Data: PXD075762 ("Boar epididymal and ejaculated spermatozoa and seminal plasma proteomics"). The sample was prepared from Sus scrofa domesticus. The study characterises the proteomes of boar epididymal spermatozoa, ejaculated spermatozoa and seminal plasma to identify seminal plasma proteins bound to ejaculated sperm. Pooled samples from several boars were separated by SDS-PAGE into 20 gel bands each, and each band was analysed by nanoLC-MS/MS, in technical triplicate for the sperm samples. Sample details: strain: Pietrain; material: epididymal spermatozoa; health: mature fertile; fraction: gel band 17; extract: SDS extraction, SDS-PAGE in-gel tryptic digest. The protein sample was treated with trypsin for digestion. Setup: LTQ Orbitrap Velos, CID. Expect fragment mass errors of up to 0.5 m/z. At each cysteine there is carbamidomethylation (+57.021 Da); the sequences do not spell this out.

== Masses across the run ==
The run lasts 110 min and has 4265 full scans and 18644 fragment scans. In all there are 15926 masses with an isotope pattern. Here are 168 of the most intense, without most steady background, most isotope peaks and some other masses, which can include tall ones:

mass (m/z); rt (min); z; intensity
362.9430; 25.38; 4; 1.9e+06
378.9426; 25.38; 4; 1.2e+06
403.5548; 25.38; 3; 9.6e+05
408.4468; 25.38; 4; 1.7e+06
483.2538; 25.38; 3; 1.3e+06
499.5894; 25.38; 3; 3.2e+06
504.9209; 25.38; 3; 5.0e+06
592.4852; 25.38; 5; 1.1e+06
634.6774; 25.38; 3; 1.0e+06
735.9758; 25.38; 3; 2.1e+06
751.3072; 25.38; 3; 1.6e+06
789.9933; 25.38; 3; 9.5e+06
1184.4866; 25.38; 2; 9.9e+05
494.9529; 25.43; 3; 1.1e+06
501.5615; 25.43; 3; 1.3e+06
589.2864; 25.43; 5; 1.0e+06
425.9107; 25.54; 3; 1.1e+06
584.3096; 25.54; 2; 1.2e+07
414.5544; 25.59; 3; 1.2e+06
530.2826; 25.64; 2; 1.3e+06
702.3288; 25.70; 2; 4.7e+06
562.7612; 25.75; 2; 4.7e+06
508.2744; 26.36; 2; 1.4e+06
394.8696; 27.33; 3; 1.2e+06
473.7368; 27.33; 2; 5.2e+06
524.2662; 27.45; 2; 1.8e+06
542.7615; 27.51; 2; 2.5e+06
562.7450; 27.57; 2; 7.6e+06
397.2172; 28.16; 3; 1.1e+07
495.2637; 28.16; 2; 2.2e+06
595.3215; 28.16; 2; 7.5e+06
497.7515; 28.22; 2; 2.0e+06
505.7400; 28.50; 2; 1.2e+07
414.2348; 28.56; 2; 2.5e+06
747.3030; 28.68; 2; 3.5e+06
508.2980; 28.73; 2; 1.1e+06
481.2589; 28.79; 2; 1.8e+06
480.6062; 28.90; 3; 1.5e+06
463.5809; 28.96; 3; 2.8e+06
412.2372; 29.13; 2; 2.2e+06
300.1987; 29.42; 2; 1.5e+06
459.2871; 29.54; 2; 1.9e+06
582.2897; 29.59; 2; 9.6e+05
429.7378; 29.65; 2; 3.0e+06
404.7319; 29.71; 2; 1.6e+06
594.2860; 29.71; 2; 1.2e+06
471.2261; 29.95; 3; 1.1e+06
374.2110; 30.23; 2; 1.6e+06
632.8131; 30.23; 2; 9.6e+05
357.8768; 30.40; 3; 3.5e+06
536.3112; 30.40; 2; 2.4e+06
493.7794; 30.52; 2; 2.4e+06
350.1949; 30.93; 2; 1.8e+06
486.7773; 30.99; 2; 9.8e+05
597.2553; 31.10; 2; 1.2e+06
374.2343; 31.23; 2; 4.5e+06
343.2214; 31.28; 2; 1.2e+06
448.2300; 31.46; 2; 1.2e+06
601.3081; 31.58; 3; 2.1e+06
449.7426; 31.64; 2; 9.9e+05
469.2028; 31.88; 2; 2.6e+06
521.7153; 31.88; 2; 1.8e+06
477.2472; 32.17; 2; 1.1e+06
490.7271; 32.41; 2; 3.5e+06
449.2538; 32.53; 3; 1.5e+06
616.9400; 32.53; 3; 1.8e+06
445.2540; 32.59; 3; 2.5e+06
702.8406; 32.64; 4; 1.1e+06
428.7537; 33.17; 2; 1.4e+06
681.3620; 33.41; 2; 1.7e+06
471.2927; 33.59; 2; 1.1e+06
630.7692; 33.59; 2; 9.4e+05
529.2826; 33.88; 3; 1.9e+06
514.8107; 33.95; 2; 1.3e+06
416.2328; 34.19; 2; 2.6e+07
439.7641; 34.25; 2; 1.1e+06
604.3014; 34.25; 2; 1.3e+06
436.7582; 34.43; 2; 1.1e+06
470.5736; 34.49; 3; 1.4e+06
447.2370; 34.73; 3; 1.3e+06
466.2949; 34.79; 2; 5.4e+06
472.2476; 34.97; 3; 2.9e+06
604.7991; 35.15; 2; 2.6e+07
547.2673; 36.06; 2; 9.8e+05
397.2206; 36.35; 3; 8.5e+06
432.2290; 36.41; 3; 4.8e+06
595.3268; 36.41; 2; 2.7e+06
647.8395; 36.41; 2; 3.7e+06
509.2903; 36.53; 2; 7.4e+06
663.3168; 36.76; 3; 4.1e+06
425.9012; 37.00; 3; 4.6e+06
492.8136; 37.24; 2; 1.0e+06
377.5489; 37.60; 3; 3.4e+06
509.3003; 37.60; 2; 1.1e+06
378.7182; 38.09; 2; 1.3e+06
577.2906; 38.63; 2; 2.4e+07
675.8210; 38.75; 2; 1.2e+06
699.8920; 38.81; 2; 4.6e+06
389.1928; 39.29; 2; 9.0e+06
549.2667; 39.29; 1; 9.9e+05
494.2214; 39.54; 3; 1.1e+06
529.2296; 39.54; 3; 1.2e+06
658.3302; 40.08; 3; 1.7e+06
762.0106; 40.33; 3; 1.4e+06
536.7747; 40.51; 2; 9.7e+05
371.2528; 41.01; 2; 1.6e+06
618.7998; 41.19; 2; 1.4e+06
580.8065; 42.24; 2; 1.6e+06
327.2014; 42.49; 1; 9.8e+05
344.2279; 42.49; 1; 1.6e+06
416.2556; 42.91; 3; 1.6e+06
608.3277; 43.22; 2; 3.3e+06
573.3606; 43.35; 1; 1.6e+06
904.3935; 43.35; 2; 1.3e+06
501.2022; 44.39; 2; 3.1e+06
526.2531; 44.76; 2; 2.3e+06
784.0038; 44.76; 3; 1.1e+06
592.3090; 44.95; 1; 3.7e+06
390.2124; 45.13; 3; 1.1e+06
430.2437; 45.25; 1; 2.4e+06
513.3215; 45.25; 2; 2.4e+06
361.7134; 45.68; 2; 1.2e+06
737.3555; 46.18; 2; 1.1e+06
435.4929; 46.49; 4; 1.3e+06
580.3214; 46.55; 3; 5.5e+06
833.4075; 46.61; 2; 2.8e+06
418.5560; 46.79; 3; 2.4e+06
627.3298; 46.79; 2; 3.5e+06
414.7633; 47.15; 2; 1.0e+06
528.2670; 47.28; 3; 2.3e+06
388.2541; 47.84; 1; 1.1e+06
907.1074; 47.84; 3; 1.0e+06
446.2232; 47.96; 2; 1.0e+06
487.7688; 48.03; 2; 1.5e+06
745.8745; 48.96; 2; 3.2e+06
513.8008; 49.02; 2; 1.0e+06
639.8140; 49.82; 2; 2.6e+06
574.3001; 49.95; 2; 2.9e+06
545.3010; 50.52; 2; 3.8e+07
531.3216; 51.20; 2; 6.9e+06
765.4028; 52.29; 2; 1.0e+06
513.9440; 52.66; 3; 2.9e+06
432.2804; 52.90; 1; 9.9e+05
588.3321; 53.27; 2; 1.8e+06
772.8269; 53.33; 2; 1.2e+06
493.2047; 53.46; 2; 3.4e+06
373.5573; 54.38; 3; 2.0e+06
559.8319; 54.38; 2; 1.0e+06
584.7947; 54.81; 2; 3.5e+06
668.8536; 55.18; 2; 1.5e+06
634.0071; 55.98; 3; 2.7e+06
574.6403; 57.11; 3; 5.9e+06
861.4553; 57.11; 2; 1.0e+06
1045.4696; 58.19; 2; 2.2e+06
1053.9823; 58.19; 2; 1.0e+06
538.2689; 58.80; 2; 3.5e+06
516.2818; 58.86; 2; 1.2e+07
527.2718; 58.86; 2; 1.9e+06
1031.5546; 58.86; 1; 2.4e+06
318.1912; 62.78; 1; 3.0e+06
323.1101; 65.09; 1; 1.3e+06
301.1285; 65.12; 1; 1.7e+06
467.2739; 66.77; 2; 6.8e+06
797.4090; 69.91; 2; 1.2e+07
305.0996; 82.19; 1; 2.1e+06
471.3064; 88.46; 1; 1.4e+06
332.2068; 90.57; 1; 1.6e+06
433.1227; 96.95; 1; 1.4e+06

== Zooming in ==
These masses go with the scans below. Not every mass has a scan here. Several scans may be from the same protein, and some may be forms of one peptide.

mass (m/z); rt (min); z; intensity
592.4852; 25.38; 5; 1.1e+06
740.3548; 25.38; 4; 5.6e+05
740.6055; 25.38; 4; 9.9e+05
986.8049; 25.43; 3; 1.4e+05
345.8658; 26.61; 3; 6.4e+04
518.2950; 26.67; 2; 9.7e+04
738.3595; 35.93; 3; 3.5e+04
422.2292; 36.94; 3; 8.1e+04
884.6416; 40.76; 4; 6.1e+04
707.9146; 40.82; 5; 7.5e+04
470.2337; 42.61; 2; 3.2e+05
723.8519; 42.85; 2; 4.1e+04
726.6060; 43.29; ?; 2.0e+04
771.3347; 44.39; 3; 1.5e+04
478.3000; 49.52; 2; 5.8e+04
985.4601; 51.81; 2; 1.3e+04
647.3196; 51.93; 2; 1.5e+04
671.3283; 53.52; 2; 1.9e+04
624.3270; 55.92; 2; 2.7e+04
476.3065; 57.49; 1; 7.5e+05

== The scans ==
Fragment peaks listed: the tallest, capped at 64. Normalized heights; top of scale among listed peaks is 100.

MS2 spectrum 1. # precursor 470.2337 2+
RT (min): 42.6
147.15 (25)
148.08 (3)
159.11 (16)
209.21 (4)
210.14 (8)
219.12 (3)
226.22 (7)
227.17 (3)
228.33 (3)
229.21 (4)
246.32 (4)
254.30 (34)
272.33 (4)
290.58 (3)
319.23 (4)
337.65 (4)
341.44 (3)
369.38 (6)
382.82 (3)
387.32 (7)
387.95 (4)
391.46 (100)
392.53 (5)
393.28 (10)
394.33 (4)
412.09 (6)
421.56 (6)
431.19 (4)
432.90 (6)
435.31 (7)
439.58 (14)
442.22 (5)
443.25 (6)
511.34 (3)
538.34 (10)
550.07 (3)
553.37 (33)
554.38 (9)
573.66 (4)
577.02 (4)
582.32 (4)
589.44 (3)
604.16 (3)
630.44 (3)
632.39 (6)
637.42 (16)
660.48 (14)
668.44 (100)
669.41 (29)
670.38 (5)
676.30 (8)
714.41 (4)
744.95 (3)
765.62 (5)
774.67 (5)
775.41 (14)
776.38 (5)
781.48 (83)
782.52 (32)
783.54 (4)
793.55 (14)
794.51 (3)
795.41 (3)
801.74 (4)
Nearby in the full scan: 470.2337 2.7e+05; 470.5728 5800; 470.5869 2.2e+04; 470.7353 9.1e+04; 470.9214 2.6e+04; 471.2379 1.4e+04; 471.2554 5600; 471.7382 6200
Ion assignments: {"147.15": "y1+ +K", "246.32": "y2+ +V", "393.28": "y3+ +F", "553.37": "y4+ +C", "668.44": "y5+ +D", "781.48": "y6+ +L", "391.46": "y6++", "159.11": "b2+ +GT", "272.33": "b3+ +L", "387.32": "b4+ +D", "793.55": "b7+ +CFV", "229.21": "y2-NH3+", "254.30": "b3-H2O+", "676.30": "b6-H2O+", "775.41": "b7-H2O+", "394.33": "y3+ isotope", "554.38": "y4+ isotope", "669.41": "y5+ isotope", "776.38": "b7-H2O+ isotope", "782.52": "y6+ isotope", "794.51": "b7+ isotope"}
Rank 1: GTLDCFVK 0.99
Protein: ADP/ATP translocase (SLC25A31, F1RRA6)

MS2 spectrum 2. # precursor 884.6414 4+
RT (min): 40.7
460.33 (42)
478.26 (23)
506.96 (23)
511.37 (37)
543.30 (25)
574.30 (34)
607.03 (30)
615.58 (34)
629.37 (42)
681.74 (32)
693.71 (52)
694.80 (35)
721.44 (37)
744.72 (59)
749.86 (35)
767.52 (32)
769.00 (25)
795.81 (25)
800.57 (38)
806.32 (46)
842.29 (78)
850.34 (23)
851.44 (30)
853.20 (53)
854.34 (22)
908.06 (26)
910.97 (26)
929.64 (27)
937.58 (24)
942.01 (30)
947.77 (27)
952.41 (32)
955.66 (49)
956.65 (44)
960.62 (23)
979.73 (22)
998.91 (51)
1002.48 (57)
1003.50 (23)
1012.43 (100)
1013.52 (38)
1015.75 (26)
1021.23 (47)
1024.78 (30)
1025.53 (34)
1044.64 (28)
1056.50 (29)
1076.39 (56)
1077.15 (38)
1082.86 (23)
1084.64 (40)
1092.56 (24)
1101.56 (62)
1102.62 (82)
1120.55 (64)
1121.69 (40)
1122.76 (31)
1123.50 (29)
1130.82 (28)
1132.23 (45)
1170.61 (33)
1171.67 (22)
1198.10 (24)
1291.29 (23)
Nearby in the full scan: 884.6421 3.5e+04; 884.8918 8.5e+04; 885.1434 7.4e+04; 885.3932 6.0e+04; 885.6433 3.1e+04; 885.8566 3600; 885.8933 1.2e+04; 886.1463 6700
Ion assignments: {"460.33": "y4+", "574.30": "y5+ +N", "721.44": "y6+ +F", "955.66": "y8+ +PH", "478.26": "y8++", "1012.43": "y9+ +G", "506.96": "y9++", "1170.61": "y11+ +SA", "1002.48": "y19++", "1076.39": "y20++ +F", "806.32": "y22+++ +HQ", "543.30": "b6+", "511.37": "b10++", "1120.55": "b11+ +V", "629.37": "b12++ +H", "795.81": "b15++ +QFG", "853.20": "b16++ +D", "960.62": "b18++ +NT", "1024.78": "b19++ +Q", "842.29": "b24+++", "1291.29": "b25++ +G", "937.58": "y8-H2O+", "1015.75": "b19-H2O++", "1092.56": "a11+", "1013.52": "y9+ isotope", "1121.69": "b11+ isotope", "1171.67": "y11+ isotope"}
Rank 1: GLAEGDHGFHVHQFGDNTQGCTSAGPHFNPESK 0.99
Protein: Superoxide dismutase [Cu-Zn] (SOD1, P04178)

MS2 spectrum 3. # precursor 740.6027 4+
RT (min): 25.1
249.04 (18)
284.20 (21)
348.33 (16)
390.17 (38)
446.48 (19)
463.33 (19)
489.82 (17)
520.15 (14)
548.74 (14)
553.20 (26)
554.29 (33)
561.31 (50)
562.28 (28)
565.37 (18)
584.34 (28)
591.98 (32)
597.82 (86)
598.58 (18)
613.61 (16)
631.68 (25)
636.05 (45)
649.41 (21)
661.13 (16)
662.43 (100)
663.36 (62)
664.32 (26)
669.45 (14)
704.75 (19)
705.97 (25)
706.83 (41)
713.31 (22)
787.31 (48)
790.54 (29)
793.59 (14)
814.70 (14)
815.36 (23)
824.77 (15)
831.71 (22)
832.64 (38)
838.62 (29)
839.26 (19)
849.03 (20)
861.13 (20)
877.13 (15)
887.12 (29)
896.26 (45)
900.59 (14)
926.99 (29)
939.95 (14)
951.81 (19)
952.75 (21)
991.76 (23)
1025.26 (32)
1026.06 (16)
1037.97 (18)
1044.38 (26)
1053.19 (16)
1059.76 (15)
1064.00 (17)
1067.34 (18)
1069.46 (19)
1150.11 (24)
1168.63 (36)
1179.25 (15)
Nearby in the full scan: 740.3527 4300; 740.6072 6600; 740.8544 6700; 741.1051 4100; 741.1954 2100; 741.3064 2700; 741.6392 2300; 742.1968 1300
Ion assignments: {"390.17": "y4+", "561.31": "y6+ +GN", "662.43": "y7+ +T", "790.54": "y8+ +K", "446.48": "y9++ +T", "704.75": "y14++", "896.26": "y18++", "584.34": "b5+", "713.31": "b6+ +E", "1168.63": "b10+", "926.99": "b17++", "991.76": "b18++ +E", "348.33": "b3+ or b6-H2O++", "554.29": "y11++ or y17-H2O+++"}
Rank 1: TM[+15.9949]VVHEKPDDLGRGGN[+0.9840]EESTKTGNAGSR 0.65; or TM[+15.9949]VVHEKPDDLGRGGNEESTKTGNAGSR with an M+1 precursor 0.15
A deamidated peptide is hard to tell from a heavier isotope of the unmodified one.
Protein: Superoxide dismutase [Cu-Zn] (SOD1, P04178)

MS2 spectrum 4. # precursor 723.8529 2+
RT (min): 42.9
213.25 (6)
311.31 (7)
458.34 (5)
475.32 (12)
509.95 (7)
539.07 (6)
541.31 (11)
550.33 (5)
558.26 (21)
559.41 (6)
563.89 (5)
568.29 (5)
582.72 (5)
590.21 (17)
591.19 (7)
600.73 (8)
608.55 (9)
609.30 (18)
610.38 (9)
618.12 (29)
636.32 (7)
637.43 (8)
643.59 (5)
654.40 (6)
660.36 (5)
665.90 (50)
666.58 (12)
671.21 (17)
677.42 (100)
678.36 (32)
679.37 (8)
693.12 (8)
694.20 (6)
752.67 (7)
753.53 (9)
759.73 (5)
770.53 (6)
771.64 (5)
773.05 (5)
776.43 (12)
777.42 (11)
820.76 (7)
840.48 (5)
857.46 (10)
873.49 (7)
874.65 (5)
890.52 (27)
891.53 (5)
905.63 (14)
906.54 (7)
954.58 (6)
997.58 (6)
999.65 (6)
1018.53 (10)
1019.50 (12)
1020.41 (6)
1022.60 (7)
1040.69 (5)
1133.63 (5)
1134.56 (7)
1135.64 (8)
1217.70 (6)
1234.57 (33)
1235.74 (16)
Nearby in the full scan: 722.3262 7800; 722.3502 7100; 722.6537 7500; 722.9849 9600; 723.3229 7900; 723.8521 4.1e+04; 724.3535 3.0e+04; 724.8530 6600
Ion assignments: {"475.32": "y3+ +NWR", "590.21": "y4+ +D", "677.42": "y5+ +S", "776.43": "y6+ +V", "890.52": "y7+ +N", "1018.53": "y8+ +Q", "509.95": "y8++", "1133.63": "y9+ +D", "1234.57": "y10+ +T", "618.12": "y10++", "213.25": "b2+ +LV", "770.53": "b7+", "857.46": "b8+ +S", "458.34": "y3-NH3+", "660.36": "y5-NH3+", "873.49": "y7-NH3+", "558.26": "y9-H2O++", "654.40": "b6-NH3+", "840.48": "b8-NH3+", "954.58": "b9-H2O+", "591.19": "y4+ isotope", "678.36": "y5+ isotope", "874.65": "y7-NH3+ isotope", "891.53": "y7+ isotope", "1235.74": "y10+ isotope"}
Rank 1: LVTDQNVSDNWR 0.99
Protein: Low molecular weight phosphotyrosine protein phosphatase (ACP1, A0A8D1TEC2)

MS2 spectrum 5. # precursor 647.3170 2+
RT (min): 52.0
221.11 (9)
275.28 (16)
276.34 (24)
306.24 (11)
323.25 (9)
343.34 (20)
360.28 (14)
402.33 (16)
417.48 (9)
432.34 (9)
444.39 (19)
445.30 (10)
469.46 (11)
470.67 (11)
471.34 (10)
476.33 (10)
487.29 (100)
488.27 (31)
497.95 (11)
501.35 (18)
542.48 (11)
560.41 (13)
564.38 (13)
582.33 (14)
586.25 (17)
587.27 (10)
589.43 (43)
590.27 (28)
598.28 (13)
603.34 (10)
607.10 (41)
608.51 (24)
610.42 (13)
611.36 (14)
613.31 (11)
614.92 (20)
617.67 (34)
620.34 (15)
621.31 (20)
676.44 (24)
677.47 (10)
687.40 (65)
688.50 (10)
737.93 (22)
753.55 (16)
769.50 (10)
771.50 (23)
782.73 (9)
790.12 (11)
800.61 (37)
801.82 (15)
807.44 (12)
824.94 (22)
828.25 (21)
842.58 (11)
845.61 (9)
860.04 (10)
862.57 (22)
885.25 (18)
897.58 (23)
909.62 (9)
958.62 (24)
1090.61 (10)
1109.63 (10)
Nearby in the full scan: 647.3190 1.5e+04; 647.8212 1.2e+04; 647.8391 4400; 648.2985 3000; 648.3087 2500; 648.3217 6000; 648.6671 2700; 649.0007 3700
Ion assignments: {"275.28": "y2+ +QK", "487.29": "y4+ +PD", "687.40": "y6+ +SL", "800.61": "y7+ +L", "958.62": "y9+ +GT", "607.10": "b6+", "807.44": "b8+ +SL", "582.33": "y5-H2O+", "476.33": "b5-H2O+", "589.43": "b6-H2O+ or y11++", "488.27": "y4+ isotope", "688.50": "y6+ isotope"}
Rank 1: DGYGTLSLPDQK 0.98
Protein: MORN repeat-containing protein 3 (MORN3, A0A8D1L074)

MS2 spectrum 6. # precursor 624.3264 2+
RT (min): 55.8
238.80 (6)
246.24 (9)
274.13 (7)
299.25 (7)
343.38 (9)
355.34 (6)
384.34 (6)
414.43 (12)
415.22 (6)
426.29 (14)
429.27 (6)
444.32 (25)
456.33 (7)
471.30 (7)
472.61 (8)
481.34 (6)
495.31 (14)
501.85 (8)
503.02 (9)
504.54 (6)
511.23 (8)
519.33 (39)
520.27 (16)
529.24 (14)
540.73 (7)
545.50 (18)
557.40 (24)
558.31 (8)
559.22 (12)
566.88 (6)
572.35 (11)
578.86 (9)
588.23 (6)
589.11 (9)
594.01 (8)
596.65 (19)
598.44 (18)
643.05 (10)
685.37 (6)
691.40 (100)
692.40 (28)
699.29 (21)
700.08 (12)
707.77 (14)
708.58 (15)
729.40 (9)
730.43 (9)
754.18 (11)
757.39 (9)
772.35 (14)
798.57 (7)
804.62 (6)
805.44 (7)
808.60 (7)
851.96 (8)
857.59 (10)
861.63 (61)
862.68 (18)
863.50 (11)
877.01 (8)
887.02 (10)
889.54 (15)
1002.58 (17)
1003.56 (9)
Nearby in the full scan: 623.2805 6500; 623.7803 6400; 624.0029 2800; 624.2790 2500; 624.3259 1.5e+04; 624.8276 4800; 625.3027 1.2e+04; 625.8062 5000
Ion assignments: {"246.24": "y2+ +VK", "519.33": "y4+ +CI", "691.40": "y6+ +GD", "804.62": "y7+ +L", "861.63": "y8+ +G", "495.31": "y9++ +K", "444.32": "b4+", "557.40": "b5+ +L", "729.40": "b7+ +GD", "889.54": "b8+ +C", "1002.58": "b9+ +I", "426.29": "b4-H2O+", "520.27": "y4+ isotope", "558.31": "b5+ isotope", "692.40": "y6+ isotope", "862.68": "y8+ isotope", "1003.56": "b9+ isotope"}
Rank 1: [-17.0265]-QFKGLGDCIVK 0.99
Protein: ADP/ATP translocase (SLC25A31, F1RRA6)

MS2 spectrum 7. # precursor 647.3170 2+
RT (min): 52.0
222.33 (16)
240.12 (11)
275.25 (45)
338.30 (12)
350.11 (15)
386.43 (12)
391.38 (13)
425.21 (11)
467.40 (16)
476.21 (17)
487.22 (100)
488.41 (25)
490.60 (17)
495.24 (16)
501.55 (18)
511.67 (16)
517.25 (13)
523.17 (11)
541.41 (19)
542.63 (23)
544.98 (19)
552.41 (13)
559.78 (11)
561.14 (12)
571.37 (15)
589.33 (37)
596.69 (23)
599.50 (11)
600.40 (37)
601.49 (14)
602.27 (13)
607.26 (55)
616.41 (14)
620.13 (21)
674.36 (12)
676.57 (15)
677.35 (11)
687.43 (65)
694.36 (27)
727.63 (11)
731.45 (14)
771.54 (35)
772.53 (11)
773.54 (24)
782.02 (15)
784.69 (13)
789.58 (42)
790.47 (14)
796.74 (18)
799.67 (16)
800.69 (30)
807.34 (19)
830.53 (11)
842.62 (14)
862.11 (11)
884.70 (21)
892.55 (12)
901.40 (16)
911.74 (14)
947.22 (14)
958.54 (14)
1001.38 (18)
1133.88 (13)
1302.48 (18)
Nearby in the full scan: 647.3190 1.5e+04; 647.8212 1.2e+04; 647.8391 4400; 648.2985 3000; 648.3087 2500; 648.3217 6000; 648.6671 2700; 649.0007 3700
The same precursor as scan 5 and at about the same time. Recurring here: scan 5's b6+, b8+, y2+, y4+, y6+ and y9+.
Ion assignments: {"275.25": "y2+ +QK", "487.22": "y4+ +PD", "600.40": "y5+ +L", "687.43": "y6+ +S", "958.54": "y9+ +GTL", "607.26": "b6+", "694.36": "b7+ +S", "807.34": "b8+ +L", "476.21": "b5-H2O+", "589.33": "b6-H2O+", "488.41": "y4+ isotope", "601.49": "y5+ isotope"}
Rank 1: DGYGTLSLPDQK 0.99
Protein: MORN repeat-containing protein 3 (MORN3, A0A8D1L074)

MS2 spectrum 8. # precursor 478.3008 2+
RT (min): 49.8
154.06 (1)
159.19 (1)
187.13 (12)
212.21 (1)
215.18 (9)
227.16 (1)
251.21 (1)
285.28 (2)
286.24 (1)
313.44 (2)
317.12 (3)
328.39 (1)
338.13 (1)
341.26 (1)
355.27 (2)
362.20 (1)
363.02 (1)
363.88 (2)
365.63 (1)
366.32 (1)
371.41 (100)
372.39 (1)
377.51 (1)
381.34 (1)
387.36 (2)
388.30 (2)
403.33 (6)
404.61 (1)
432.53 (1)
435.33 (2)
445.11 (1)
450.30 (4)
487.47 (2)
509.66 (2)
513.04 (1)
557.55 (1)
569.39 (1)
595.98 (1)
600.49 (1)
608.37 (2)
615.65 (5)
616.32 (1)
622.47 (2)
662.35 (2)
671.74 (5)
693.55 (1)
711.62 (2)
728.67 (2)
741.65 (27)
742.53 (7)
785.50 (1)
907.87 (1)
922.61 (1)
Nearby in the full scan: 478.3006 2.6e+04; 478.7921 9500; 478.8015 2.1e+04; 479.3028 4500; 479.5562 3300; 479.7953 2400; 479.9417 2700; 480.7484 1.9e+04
Ion assignments: no ion series assigned
Rank 1: unidentified

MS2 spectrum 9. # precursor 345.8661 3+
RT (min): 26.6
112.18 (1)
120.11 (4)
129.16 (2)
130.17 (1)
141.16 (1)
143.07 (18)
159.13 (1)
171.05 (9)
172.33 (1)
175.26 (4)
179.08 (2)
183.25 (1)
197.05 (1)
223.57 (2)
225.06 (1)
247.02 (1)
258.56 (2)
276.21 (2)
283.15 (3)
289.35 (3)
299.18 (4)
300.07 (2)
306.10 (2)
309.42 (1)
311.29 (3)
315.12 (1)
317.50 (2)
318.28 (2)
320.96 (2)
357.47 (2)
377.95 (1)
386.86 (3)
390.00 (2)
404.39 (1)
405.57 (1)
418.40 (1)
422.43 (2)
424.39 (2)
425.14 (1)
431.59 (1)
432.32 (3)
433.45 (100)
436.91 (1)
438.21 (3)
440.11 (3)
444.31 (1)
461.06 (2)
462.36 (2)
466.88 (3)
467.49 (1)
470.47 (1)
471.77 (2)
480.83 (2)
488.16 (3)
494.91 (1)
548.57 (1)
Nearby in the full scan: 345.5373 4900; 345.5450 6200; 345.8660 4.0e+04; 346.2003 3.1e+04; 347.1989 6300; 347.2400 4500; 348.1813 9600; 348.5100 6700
Ion assignments: {"276.21": "y2+ +EK", "433.45": "y7++", "171.05": "b2+ +GL", "129.16": "y1-H2O+", "143.07": "a2+", "120.11": "Imm-F"}
Rank 1: GLSVFKQEK 0.85
Protein: Vesicle-associated membrane protein-associated protein A (VAPA, A0A5G2RB73)

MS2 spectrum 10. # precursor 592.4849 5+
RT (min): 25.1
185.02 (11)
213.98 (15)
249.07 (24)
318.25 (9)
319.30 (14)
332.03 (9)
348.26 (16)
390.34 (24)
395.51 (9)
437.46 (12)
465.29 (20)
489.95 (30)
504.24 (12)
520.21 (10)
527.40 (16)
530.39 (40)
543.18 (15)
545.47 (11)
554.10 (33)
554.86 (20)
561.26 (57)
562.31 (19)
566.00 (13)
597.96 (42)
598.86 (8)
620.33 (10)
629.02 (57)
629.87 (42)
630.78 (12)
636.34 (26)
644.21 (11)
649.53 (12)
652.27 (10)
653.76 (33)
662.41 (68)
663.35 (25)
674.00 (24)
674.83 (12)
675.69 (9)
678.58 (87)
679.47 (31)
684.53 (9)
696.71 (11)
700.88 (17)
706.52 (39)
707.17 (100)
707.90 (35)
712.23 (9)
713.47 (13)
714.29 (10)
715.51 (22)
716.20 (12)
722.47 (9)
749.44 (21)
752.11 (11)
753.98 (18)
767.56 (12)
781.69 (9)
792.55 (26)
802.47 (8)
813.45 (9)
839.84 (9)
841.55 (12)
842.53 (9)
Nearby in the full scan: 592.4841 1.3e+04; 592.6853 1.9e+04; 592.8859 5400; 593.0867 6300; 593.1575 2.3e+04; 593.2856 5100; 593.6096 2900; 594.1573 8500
Ion assignments: {"319.30": "y3+ +GSR", "390.34": "y4+ +A", "504.24": "y5+ +N", "561.26": "y6+ +G", "662.41": "y7+ +T", "489.95": "y10++ +STK", "597.96": "y18+++", "249.07": "b2+ +TM[+15.9949]", "348.26": "b3+ +V", "713.47": "b6+ +VHE", "841.55": "b7+ +K", "527.40": "b9++ +PD", "562.31": "y6+ isotope", "663.35": "y7+ isotope"}
Rank 1: TM[+15.9949]VVHEKPDDLGRGGNEESTKTGNAGSR 0.99
Protein: Superoxide dismutase [Cu-Zn] (SOD1, P04178)

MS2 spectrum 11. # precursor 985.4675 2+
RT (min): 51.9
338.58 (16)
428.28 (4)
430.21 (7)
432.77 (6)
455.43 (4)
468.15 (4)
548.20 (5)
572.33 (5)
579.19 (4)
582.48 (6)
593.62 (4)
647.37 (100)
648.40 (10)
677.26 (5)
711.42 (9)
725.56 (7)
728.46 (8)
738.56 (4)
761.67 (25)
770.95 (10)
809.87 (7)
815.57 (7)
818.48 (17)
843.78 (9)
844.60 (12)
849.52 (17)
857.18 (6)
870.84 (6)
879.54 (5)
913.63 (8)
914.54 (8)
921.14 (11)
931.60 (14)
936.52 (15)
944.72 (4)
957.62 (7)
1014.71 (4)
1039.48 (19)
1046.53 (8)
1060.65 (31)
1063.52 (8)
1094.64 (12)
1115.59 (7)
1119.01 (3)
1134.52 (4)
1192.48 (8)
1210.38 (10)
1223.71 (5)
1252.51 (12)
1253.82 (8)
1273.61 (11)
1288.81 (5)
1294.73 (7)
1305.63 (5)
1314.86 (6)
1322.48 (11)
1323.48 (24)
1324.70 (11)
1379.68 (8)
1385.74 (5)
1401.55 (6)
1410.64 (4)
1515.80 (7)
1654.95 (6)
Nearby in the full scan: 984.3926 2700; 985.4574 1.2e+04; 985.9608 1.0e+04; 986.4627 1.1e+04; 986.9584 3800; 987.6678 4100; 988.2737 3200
Ion assignments: {"647.37": "y5+", "761.67": "y6+ +N", "818.48": "y7+ +G", "931.60": "y8+ +L", "1060.65": "y9+ +E", "1223.71": "y10+ +Y", "1654.95": "y15+", "1039.48": "b10+", "1323.48": "b13+ +LGN", "913.63": "y8-H2O+", "914.54": "y8-NH3+", "1134.52": "b11-H2O+", "1305.63": "b13-H2O+", "430.21": "a5+", "648.40": "y5+ isotope"}
Rank 1: IDSAATSTYELGNPPDYR 0.90
Protein: Low molecular weight phosphotyrosine protein phosphatase (ACP1, A0A8D1TEC2)

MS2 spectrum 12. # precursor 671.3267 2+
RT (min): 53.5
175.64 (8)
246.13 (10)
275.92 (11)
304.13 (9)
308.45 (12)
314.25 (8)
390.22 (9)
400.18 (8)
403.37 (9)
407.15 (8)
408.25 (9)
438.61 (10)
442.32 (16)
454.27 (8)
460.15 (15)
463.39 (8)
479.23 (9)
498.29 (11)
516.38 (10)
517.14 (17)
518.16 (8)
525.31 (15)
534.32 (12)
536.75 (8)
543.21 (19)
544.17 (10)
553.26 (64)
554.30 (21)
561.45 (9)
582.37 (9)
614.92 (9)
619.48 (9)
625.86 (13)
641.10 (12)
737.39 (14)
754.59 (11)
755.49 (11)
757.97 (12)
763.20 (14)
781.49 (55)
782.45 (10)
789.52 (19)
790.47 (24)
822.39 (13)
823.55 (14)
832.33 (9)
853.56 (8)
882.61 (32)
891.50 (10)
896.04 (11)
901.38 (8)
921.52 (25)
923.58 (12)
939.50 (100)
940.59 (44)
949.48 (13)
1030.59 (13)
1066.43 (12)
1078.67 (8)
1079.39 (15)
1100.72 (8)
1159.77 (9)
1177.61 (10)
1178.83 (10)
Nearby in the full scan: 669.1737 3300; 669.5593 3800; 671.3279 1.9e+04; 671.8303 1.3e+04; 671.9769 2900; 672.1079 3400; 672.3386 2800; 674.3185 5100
Against scan 1, this peptide measures about 402.19 Da heavier. The peaks in common include that scan's y2+, y4+ and y6+. Shifted by that mass: that scan's b2+ to 561.45 (b5+ here), b4+ to 789.52 (b7+ here).
Ion assignments: {"246.13": "y2+ +VK", "553.26": "y4+ +CF", "781.49": "y6+ +LD", "882.61": "y7+ +T", "939.50": "y8+ +G", "534.32": "y9++ +K", "403.37": "b3+ +[-17.0265]-QYK", "460.15": "b4+ +G", "561.45": "b5+ +T", "789.52": "b7+ +LD", "949.48": "b8+ +C", "442.32": "b4-H2O+", "1177.61": "b10-H2O+", "921.52": "y8-H2O+ or a8+", "554.30": "y4+ isotope", "782.45": "y6+ isotope", "940.59": "y8+ isotope"}
Rank 1: [-17.0265]-QYKGTLDCFVK 0.99
Protein: ADP/ATP translocase (SLC25A31, F1RRA6)

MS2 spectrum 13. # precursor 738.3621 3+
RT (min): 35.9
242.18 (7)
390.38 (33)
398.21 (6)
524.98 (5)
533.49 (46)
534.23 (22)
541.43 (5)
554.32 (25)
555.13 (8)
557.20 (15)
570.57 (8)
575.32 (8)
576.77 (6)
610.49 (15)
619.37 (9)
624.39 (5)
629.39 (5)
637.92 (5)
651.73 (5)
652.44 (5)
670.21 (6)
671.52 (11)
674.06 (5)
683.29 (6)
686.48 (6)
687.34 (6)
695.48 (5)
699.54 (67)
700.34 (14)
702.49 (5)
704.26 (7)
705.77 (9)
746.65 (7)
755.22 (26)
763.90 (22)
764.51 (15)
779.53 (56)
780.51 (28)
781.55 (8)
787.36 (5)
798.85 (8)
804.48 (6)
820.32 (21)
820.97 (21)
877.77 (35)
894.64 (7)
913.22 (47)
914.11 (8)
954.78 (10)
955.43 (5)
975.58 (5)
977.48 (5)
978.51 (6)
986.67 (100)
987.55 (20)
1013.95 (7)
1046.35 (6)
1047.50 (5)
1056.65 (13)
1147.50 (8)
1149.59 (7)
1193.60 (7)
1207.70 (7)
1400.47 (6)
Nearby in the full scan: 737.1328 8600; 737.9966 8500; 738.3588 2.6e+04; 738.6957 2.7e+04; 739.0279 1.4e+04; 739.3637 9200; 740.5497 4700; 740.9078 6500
Ion assignments: {"554.32": "y5+", "779.53": "y7+ +PK", "390.38": "y7++", "894.64": "y8+ +D", "699.54": "y12++", "763.90": "y13++ +E", "820.32": "y14++ +L", "877.77": "y15++ +N", "913.22": "y16++ +A", "986.67": "y17++ +M[+15.9949]", "242.18": "b2+ +LQ", "977.48": "y17-H2O++", "557.20": "b5-NH3+", "755.22": "y13-H2O++ or y13-NH3++", "555.13": "y5+ isotope", "780.51": "y7+ isotope"}
Rank 1: LQM[+15.9949]ANLEPYNEDPKPQGPR 0.99
Protein: Spermatogenesis associated 32 (A0A8D1KCP9)

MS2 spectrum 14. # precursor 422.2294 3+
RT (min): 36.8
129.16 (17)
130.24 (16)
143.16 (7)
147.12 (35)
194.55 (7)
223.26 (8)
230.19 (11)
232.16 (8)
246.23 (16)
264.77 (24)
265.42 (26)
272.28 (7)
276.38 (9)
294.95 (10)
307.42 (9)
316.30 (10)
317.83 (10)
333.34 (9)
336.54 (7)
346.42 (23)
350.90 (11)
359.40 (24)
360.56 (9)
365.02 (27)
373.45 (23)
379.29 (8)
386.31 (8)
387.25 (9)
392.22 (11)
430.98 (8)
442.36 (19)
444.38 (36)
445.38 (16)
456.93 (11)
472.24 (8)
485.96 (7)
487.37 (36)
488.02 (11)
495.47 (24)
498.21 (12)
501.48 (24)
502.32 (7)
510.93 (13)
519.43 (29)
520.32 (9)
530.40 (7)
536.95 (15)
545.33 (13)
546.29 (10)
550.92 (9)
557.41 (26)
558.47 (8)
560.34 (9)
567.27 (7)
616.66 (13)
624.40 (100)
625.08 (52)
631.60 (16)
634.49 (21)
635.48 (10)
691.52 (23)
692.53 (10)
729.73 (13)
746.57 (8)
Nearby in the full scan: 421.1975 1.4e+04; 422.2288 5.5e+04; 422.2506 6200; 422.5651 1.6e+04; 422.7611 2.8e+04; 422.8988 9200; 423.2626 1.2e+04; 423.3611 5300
Against scan 6, this peptide measures about 17.03 Da heavier. Shared peaks include scan 6's y2+, y4+, y6+ and y9++. Shifted by that mass: that scan's b7+ to 746.57.
Ion assignments: {"147.12": "y1+ +K", "246.23": "y2+ +V", "359.40": "y3+ +I", "519.43": "y4+ +C", "634.49": "y5+ +D", "317.83": "y5++", "691.52": "y6+ +G", "346.42": "y6++", "495.47": "y9++ +KGL", "276.38": "b2+ +QF", "631.60": "b6+", "316.30": "b6++", "746.57": "b7+ +D", "386.31": "b3-H2O+", "444.38": "b4-NH3+", "501.48": "b9-H2O++ or y4-H2O+", "520.32": "y4+ isotope", "635.48": "y5+ isotope", "692.53": "y6+ isotope"}
Rank 1: QFKGLGDCIVK 0.99
Protein: ADP/ATP translocase (SLC25A31, F1RRA6)

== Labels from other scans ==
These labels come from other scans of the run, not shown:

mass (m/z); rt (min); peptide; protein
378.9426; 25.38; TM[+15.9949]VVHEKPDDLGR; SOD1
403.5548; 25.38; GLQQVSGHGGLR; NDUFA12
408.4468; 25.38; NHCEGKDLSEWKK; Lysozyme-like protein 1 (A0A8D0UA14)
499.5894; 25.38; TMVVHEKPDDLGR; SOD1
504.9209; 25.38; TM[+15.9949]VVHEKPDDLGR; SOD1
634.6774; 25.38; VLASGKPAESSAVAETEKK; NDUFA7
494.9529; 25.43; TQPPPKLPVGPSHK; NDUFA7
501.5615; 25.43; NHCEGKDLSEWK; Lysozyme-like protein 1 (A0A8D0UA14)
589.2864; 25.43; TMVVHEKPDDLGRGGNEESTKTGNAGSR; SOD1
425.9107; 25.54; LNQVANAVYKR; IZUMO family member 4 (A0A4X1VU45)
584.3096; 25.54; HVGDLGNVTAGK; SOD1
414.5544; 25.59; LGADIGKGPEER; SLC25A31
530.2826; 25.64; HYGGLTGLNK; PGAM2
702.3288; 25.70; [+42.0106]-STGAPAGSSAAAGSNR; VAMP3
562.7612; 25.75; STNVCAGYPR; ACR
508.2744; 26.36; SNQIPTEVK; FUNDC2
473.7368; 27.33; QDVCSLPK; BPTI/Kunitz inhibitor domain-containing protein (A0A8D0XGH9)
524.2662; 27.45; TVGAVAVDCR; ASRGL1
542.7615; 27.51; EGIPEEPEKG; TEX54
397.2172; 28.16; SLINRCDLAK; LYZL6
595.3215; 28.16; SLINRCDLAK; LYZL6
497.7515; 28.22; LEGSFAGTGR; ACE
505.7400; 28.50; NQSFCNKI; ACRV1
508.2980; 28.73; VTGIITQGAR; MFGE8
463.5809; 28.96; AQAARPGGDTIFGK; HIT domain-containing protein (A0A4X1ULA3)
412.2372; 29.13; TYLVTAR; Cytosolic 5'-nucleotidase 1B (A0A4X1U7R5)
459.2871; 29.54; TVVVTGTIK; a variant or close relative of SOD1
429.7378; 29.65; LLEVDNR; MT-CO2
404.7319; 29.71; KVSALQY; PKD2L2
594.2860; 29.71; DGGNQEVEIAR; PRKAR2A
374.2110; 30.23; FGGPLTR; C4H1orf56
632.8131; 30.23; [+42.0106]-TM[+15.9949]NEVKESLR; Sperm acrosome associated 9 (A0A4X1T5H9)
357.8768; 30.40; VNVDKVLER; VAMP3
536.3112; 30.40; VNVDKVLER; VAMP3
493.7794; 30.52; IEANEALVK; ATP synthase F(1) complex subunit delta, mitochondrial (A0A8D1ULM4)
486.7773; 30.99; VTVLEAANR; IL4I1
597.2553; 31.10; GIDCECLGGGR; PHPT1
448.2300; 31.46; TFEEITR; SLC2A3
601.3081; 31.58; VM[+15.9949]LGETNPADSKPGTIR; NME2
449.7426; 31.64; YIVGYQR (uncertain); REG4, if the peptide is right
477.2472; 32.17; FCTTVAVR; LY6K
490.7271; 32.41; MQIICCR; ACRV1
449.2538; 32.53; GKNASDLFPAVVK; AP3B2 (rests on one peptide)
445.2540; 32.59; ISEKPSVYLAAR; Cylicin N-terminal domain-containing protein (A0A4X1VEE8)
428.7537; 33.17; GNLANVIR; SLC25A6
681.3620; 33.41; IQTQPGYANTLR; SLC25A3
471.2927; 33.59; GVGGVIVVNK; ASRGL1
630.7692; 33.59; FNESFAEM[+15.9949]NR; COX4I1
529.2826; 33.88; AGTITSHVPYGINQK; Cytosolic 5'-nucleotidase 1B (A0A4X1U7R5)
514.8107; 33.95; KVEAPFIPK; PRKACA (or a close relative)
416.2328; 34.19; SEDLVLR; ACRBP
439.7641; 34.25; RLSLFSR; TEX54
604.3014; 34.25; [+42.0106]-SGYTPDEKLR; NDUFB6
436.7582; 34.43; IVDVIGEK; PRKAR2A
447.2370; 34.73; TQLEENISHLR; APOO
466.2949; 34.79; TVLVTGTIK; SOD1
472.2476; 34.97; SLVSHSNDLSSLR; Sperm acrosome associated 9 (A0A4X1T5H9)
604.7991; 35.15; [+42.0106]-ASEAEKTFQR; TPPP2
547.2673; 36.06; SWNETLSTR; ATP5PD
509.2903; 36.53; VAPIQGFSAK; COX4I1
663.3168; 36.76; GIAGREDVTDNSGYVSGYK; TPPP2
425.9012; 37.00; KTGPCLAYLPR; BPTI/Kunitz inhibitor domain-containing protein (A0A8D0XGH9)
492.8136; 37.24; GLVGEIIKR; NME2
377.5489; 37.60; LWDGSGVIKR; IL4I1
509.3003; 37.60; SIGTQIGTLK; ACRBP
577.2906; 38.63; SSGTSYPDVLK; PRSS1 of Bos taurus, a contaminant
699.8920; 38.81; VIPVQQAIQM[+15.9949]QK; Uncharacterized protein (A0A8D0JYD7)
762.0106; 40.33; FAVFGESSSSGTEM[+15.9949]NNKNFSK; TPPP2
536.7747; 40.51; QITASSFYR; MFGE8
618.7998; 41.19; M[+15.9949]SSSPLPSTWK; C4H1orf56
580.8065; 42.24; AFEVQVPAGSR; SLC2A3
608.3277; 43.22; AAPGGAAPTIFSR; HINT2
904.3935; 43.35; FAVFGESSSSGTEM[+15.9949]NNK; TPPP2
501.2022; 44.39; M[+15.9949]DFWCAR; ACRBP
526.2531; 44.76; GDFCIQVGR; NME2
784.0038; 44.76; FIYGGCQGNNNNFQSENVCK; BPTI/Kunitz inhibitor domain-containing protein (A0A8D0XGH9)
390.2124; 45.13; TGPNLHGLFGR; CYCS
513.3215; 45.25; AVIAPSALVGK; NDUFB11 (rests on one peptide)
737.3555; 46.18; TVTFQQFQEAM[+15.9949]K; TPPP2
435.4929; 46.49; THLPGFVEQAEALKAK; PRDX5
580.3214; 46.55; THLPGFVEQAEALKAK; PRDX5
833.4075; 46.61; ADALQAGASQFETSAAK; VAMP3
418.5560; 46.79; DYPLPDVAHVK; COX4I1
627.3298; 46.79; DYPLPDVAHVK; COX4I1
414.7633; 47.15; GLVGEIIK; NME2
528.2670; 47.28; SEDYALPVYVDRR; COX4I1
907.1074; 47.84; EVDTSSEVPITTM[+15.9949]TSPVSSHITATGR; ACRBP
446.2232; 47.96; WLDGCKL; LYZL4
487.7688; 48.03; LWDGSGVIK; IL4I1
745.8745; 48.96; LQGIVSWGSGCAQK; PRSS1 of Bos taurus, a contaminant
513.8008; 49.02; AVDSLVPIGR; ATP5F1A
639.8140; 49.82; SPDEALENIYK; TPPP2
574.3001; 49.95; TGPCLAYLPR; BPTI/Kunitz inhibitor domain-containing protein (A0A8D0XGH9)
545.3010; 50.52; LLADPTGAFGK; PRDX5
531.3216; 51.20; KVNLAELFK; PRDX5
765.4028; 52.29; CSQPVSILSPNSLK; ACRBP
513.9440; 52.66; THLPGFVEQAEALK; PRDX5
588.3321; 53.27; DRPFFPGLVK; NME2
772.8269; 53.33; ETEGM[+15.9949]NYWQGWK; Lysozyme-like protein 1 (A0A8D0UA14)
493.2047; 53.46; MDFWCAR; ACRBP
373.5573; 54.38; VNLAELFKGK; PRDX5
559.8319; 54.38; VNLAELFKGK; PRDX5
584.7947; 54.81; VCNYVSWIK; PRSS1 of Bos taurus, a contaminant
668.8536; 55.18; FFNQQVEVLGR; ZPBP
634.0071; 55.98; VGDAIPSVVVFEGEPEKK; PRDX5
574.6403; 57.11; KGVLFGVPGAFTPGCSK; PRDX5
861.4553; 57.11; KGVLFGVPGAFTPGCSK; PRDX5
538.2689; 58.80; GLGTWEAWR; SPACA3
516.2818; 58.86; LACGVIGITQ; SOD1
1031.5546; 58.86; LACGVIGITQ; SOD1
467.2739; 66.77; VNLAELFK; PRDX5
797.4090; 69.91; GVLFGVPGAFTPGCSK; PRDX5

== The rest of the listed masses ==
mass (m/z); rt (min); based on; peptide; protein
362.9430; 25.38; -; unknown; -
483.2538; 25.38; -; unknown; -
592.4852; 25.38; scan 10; TM[+15.9949]VVHEKPDDLGRGGNEESTKTGNAGSR; SOD1
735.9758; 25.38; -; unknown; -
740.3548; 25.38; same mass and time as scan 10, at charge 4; TM[+15.9949]VVHEKPDDLGRGGNEESTKTGNAGSR; SOD1
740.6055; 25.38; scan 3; TM[+15.9949]VVHEKPDDLGRGGN[+0.9840]EESTKTGNAGSR (uncertain); SOD1
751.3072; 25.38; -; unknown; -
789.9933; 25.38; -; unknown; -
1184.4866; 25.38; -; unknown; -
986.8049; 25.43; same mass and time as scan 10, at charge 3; TM[+15.9949]VVHEKPDDLGRGGNEESTKTGNAGSR; SOD1
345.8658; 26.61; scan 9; GLSVFKQEK; VAPA
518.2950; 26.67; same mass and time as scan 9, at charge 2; GLSVFKQEK; VAPA
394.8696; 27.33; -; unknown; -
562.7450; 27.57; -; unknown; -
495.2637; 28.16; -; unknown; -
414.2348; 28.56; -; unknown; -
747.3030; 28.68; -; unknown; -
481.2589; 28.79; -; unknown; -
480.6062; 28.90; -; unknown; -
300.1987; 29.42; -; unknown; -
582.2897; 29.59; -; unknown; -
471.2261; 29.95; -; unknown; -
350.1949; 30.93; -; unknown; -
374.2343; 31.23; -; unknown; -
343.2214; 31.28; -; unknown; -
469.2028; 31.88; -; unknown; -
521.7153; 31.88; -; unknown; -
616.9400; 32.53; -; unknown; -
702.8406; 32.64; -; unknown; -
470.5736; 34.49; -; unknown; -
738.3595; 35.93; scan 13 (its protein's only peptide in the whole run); LQM[+15.9949]ANLEPYNEDPKPQGPR; Spermatogenesis associated 32 (A0A8D1KCP9) (rests on one peptide)
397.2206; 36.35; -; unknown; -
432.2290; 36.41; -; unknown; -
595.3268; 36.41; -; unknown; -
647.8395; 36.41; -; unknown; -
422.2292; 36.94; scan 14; QFKGLGDCIVK; SLC25A31
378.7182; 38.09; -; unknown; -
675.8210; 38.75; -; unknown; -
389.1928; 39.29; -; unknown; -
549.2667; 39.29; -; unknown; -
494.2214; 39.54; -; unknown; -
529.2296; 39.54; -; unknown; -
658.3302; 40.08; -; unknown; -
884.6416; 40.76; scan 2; GLAEGDHGFHVHQFGDNTQGCTSAGPHFNPESK; SOD1
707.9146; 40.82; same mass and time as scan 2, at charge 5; GLAEGDHGFHVHQFGDNTQGCTSAGPHFNPESK; SOD1
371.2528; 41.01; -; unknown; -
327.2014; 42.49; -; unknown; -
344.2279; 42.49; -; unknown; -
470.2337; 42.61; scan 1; GTLDCFVK; SLC25A31
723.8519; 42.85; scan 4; LVTDQNVSDNWR; ACP1
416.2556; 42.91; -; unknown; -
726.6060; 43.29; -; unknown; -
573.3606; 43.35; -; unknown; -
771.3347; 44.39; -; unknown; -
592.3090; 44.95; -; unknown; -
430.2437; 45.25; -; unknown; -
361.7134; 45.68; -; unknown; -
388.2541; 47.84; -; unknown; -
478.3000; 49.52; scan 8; unknown; -
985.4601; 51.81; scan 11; IDSAATSTYELGNPPDYR; ACP1
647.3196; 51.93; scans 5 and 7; DGYGTLSLPDQK; MORN3
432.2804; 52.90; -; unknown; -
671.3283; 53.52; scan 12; [-17.0265]-QYKGTLDCFVK; SLC25A31
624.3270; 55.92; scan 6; [-17.0265]-QFKGLGDCIVK; SLC25A31
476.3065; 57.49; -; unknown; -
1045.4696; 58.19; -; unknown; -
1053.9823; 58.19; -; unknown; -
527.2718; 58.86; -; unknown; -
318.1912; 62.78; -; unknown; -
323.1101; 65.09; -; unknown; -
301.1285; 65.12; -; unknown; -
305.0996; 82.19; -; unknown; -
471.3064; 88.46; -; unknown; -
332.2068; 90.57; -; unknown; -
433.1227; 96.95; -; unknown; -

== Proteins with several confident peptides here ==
- Scans 1, 6, 12 and 14: 3 peptides of ADP/ATP translocase (SLC25A31, F1RRA6). These scans cover residues 169-179 and 264-274 of its 323 residues.
- Scans 2, 3 and 10: 2 peptides of Superoxide dismutase [Cu-Zn] (SOD1, P04178). These scans cover residues 37-69 and 116-143 of its 153 residues.
- Scans 4 and 11: 2 peptides of Low molecular weight phosphotyrosine protein phosphatase (ACP1, A0A8D1TEC2). These scans cover residues 30-59 of its 230 residues.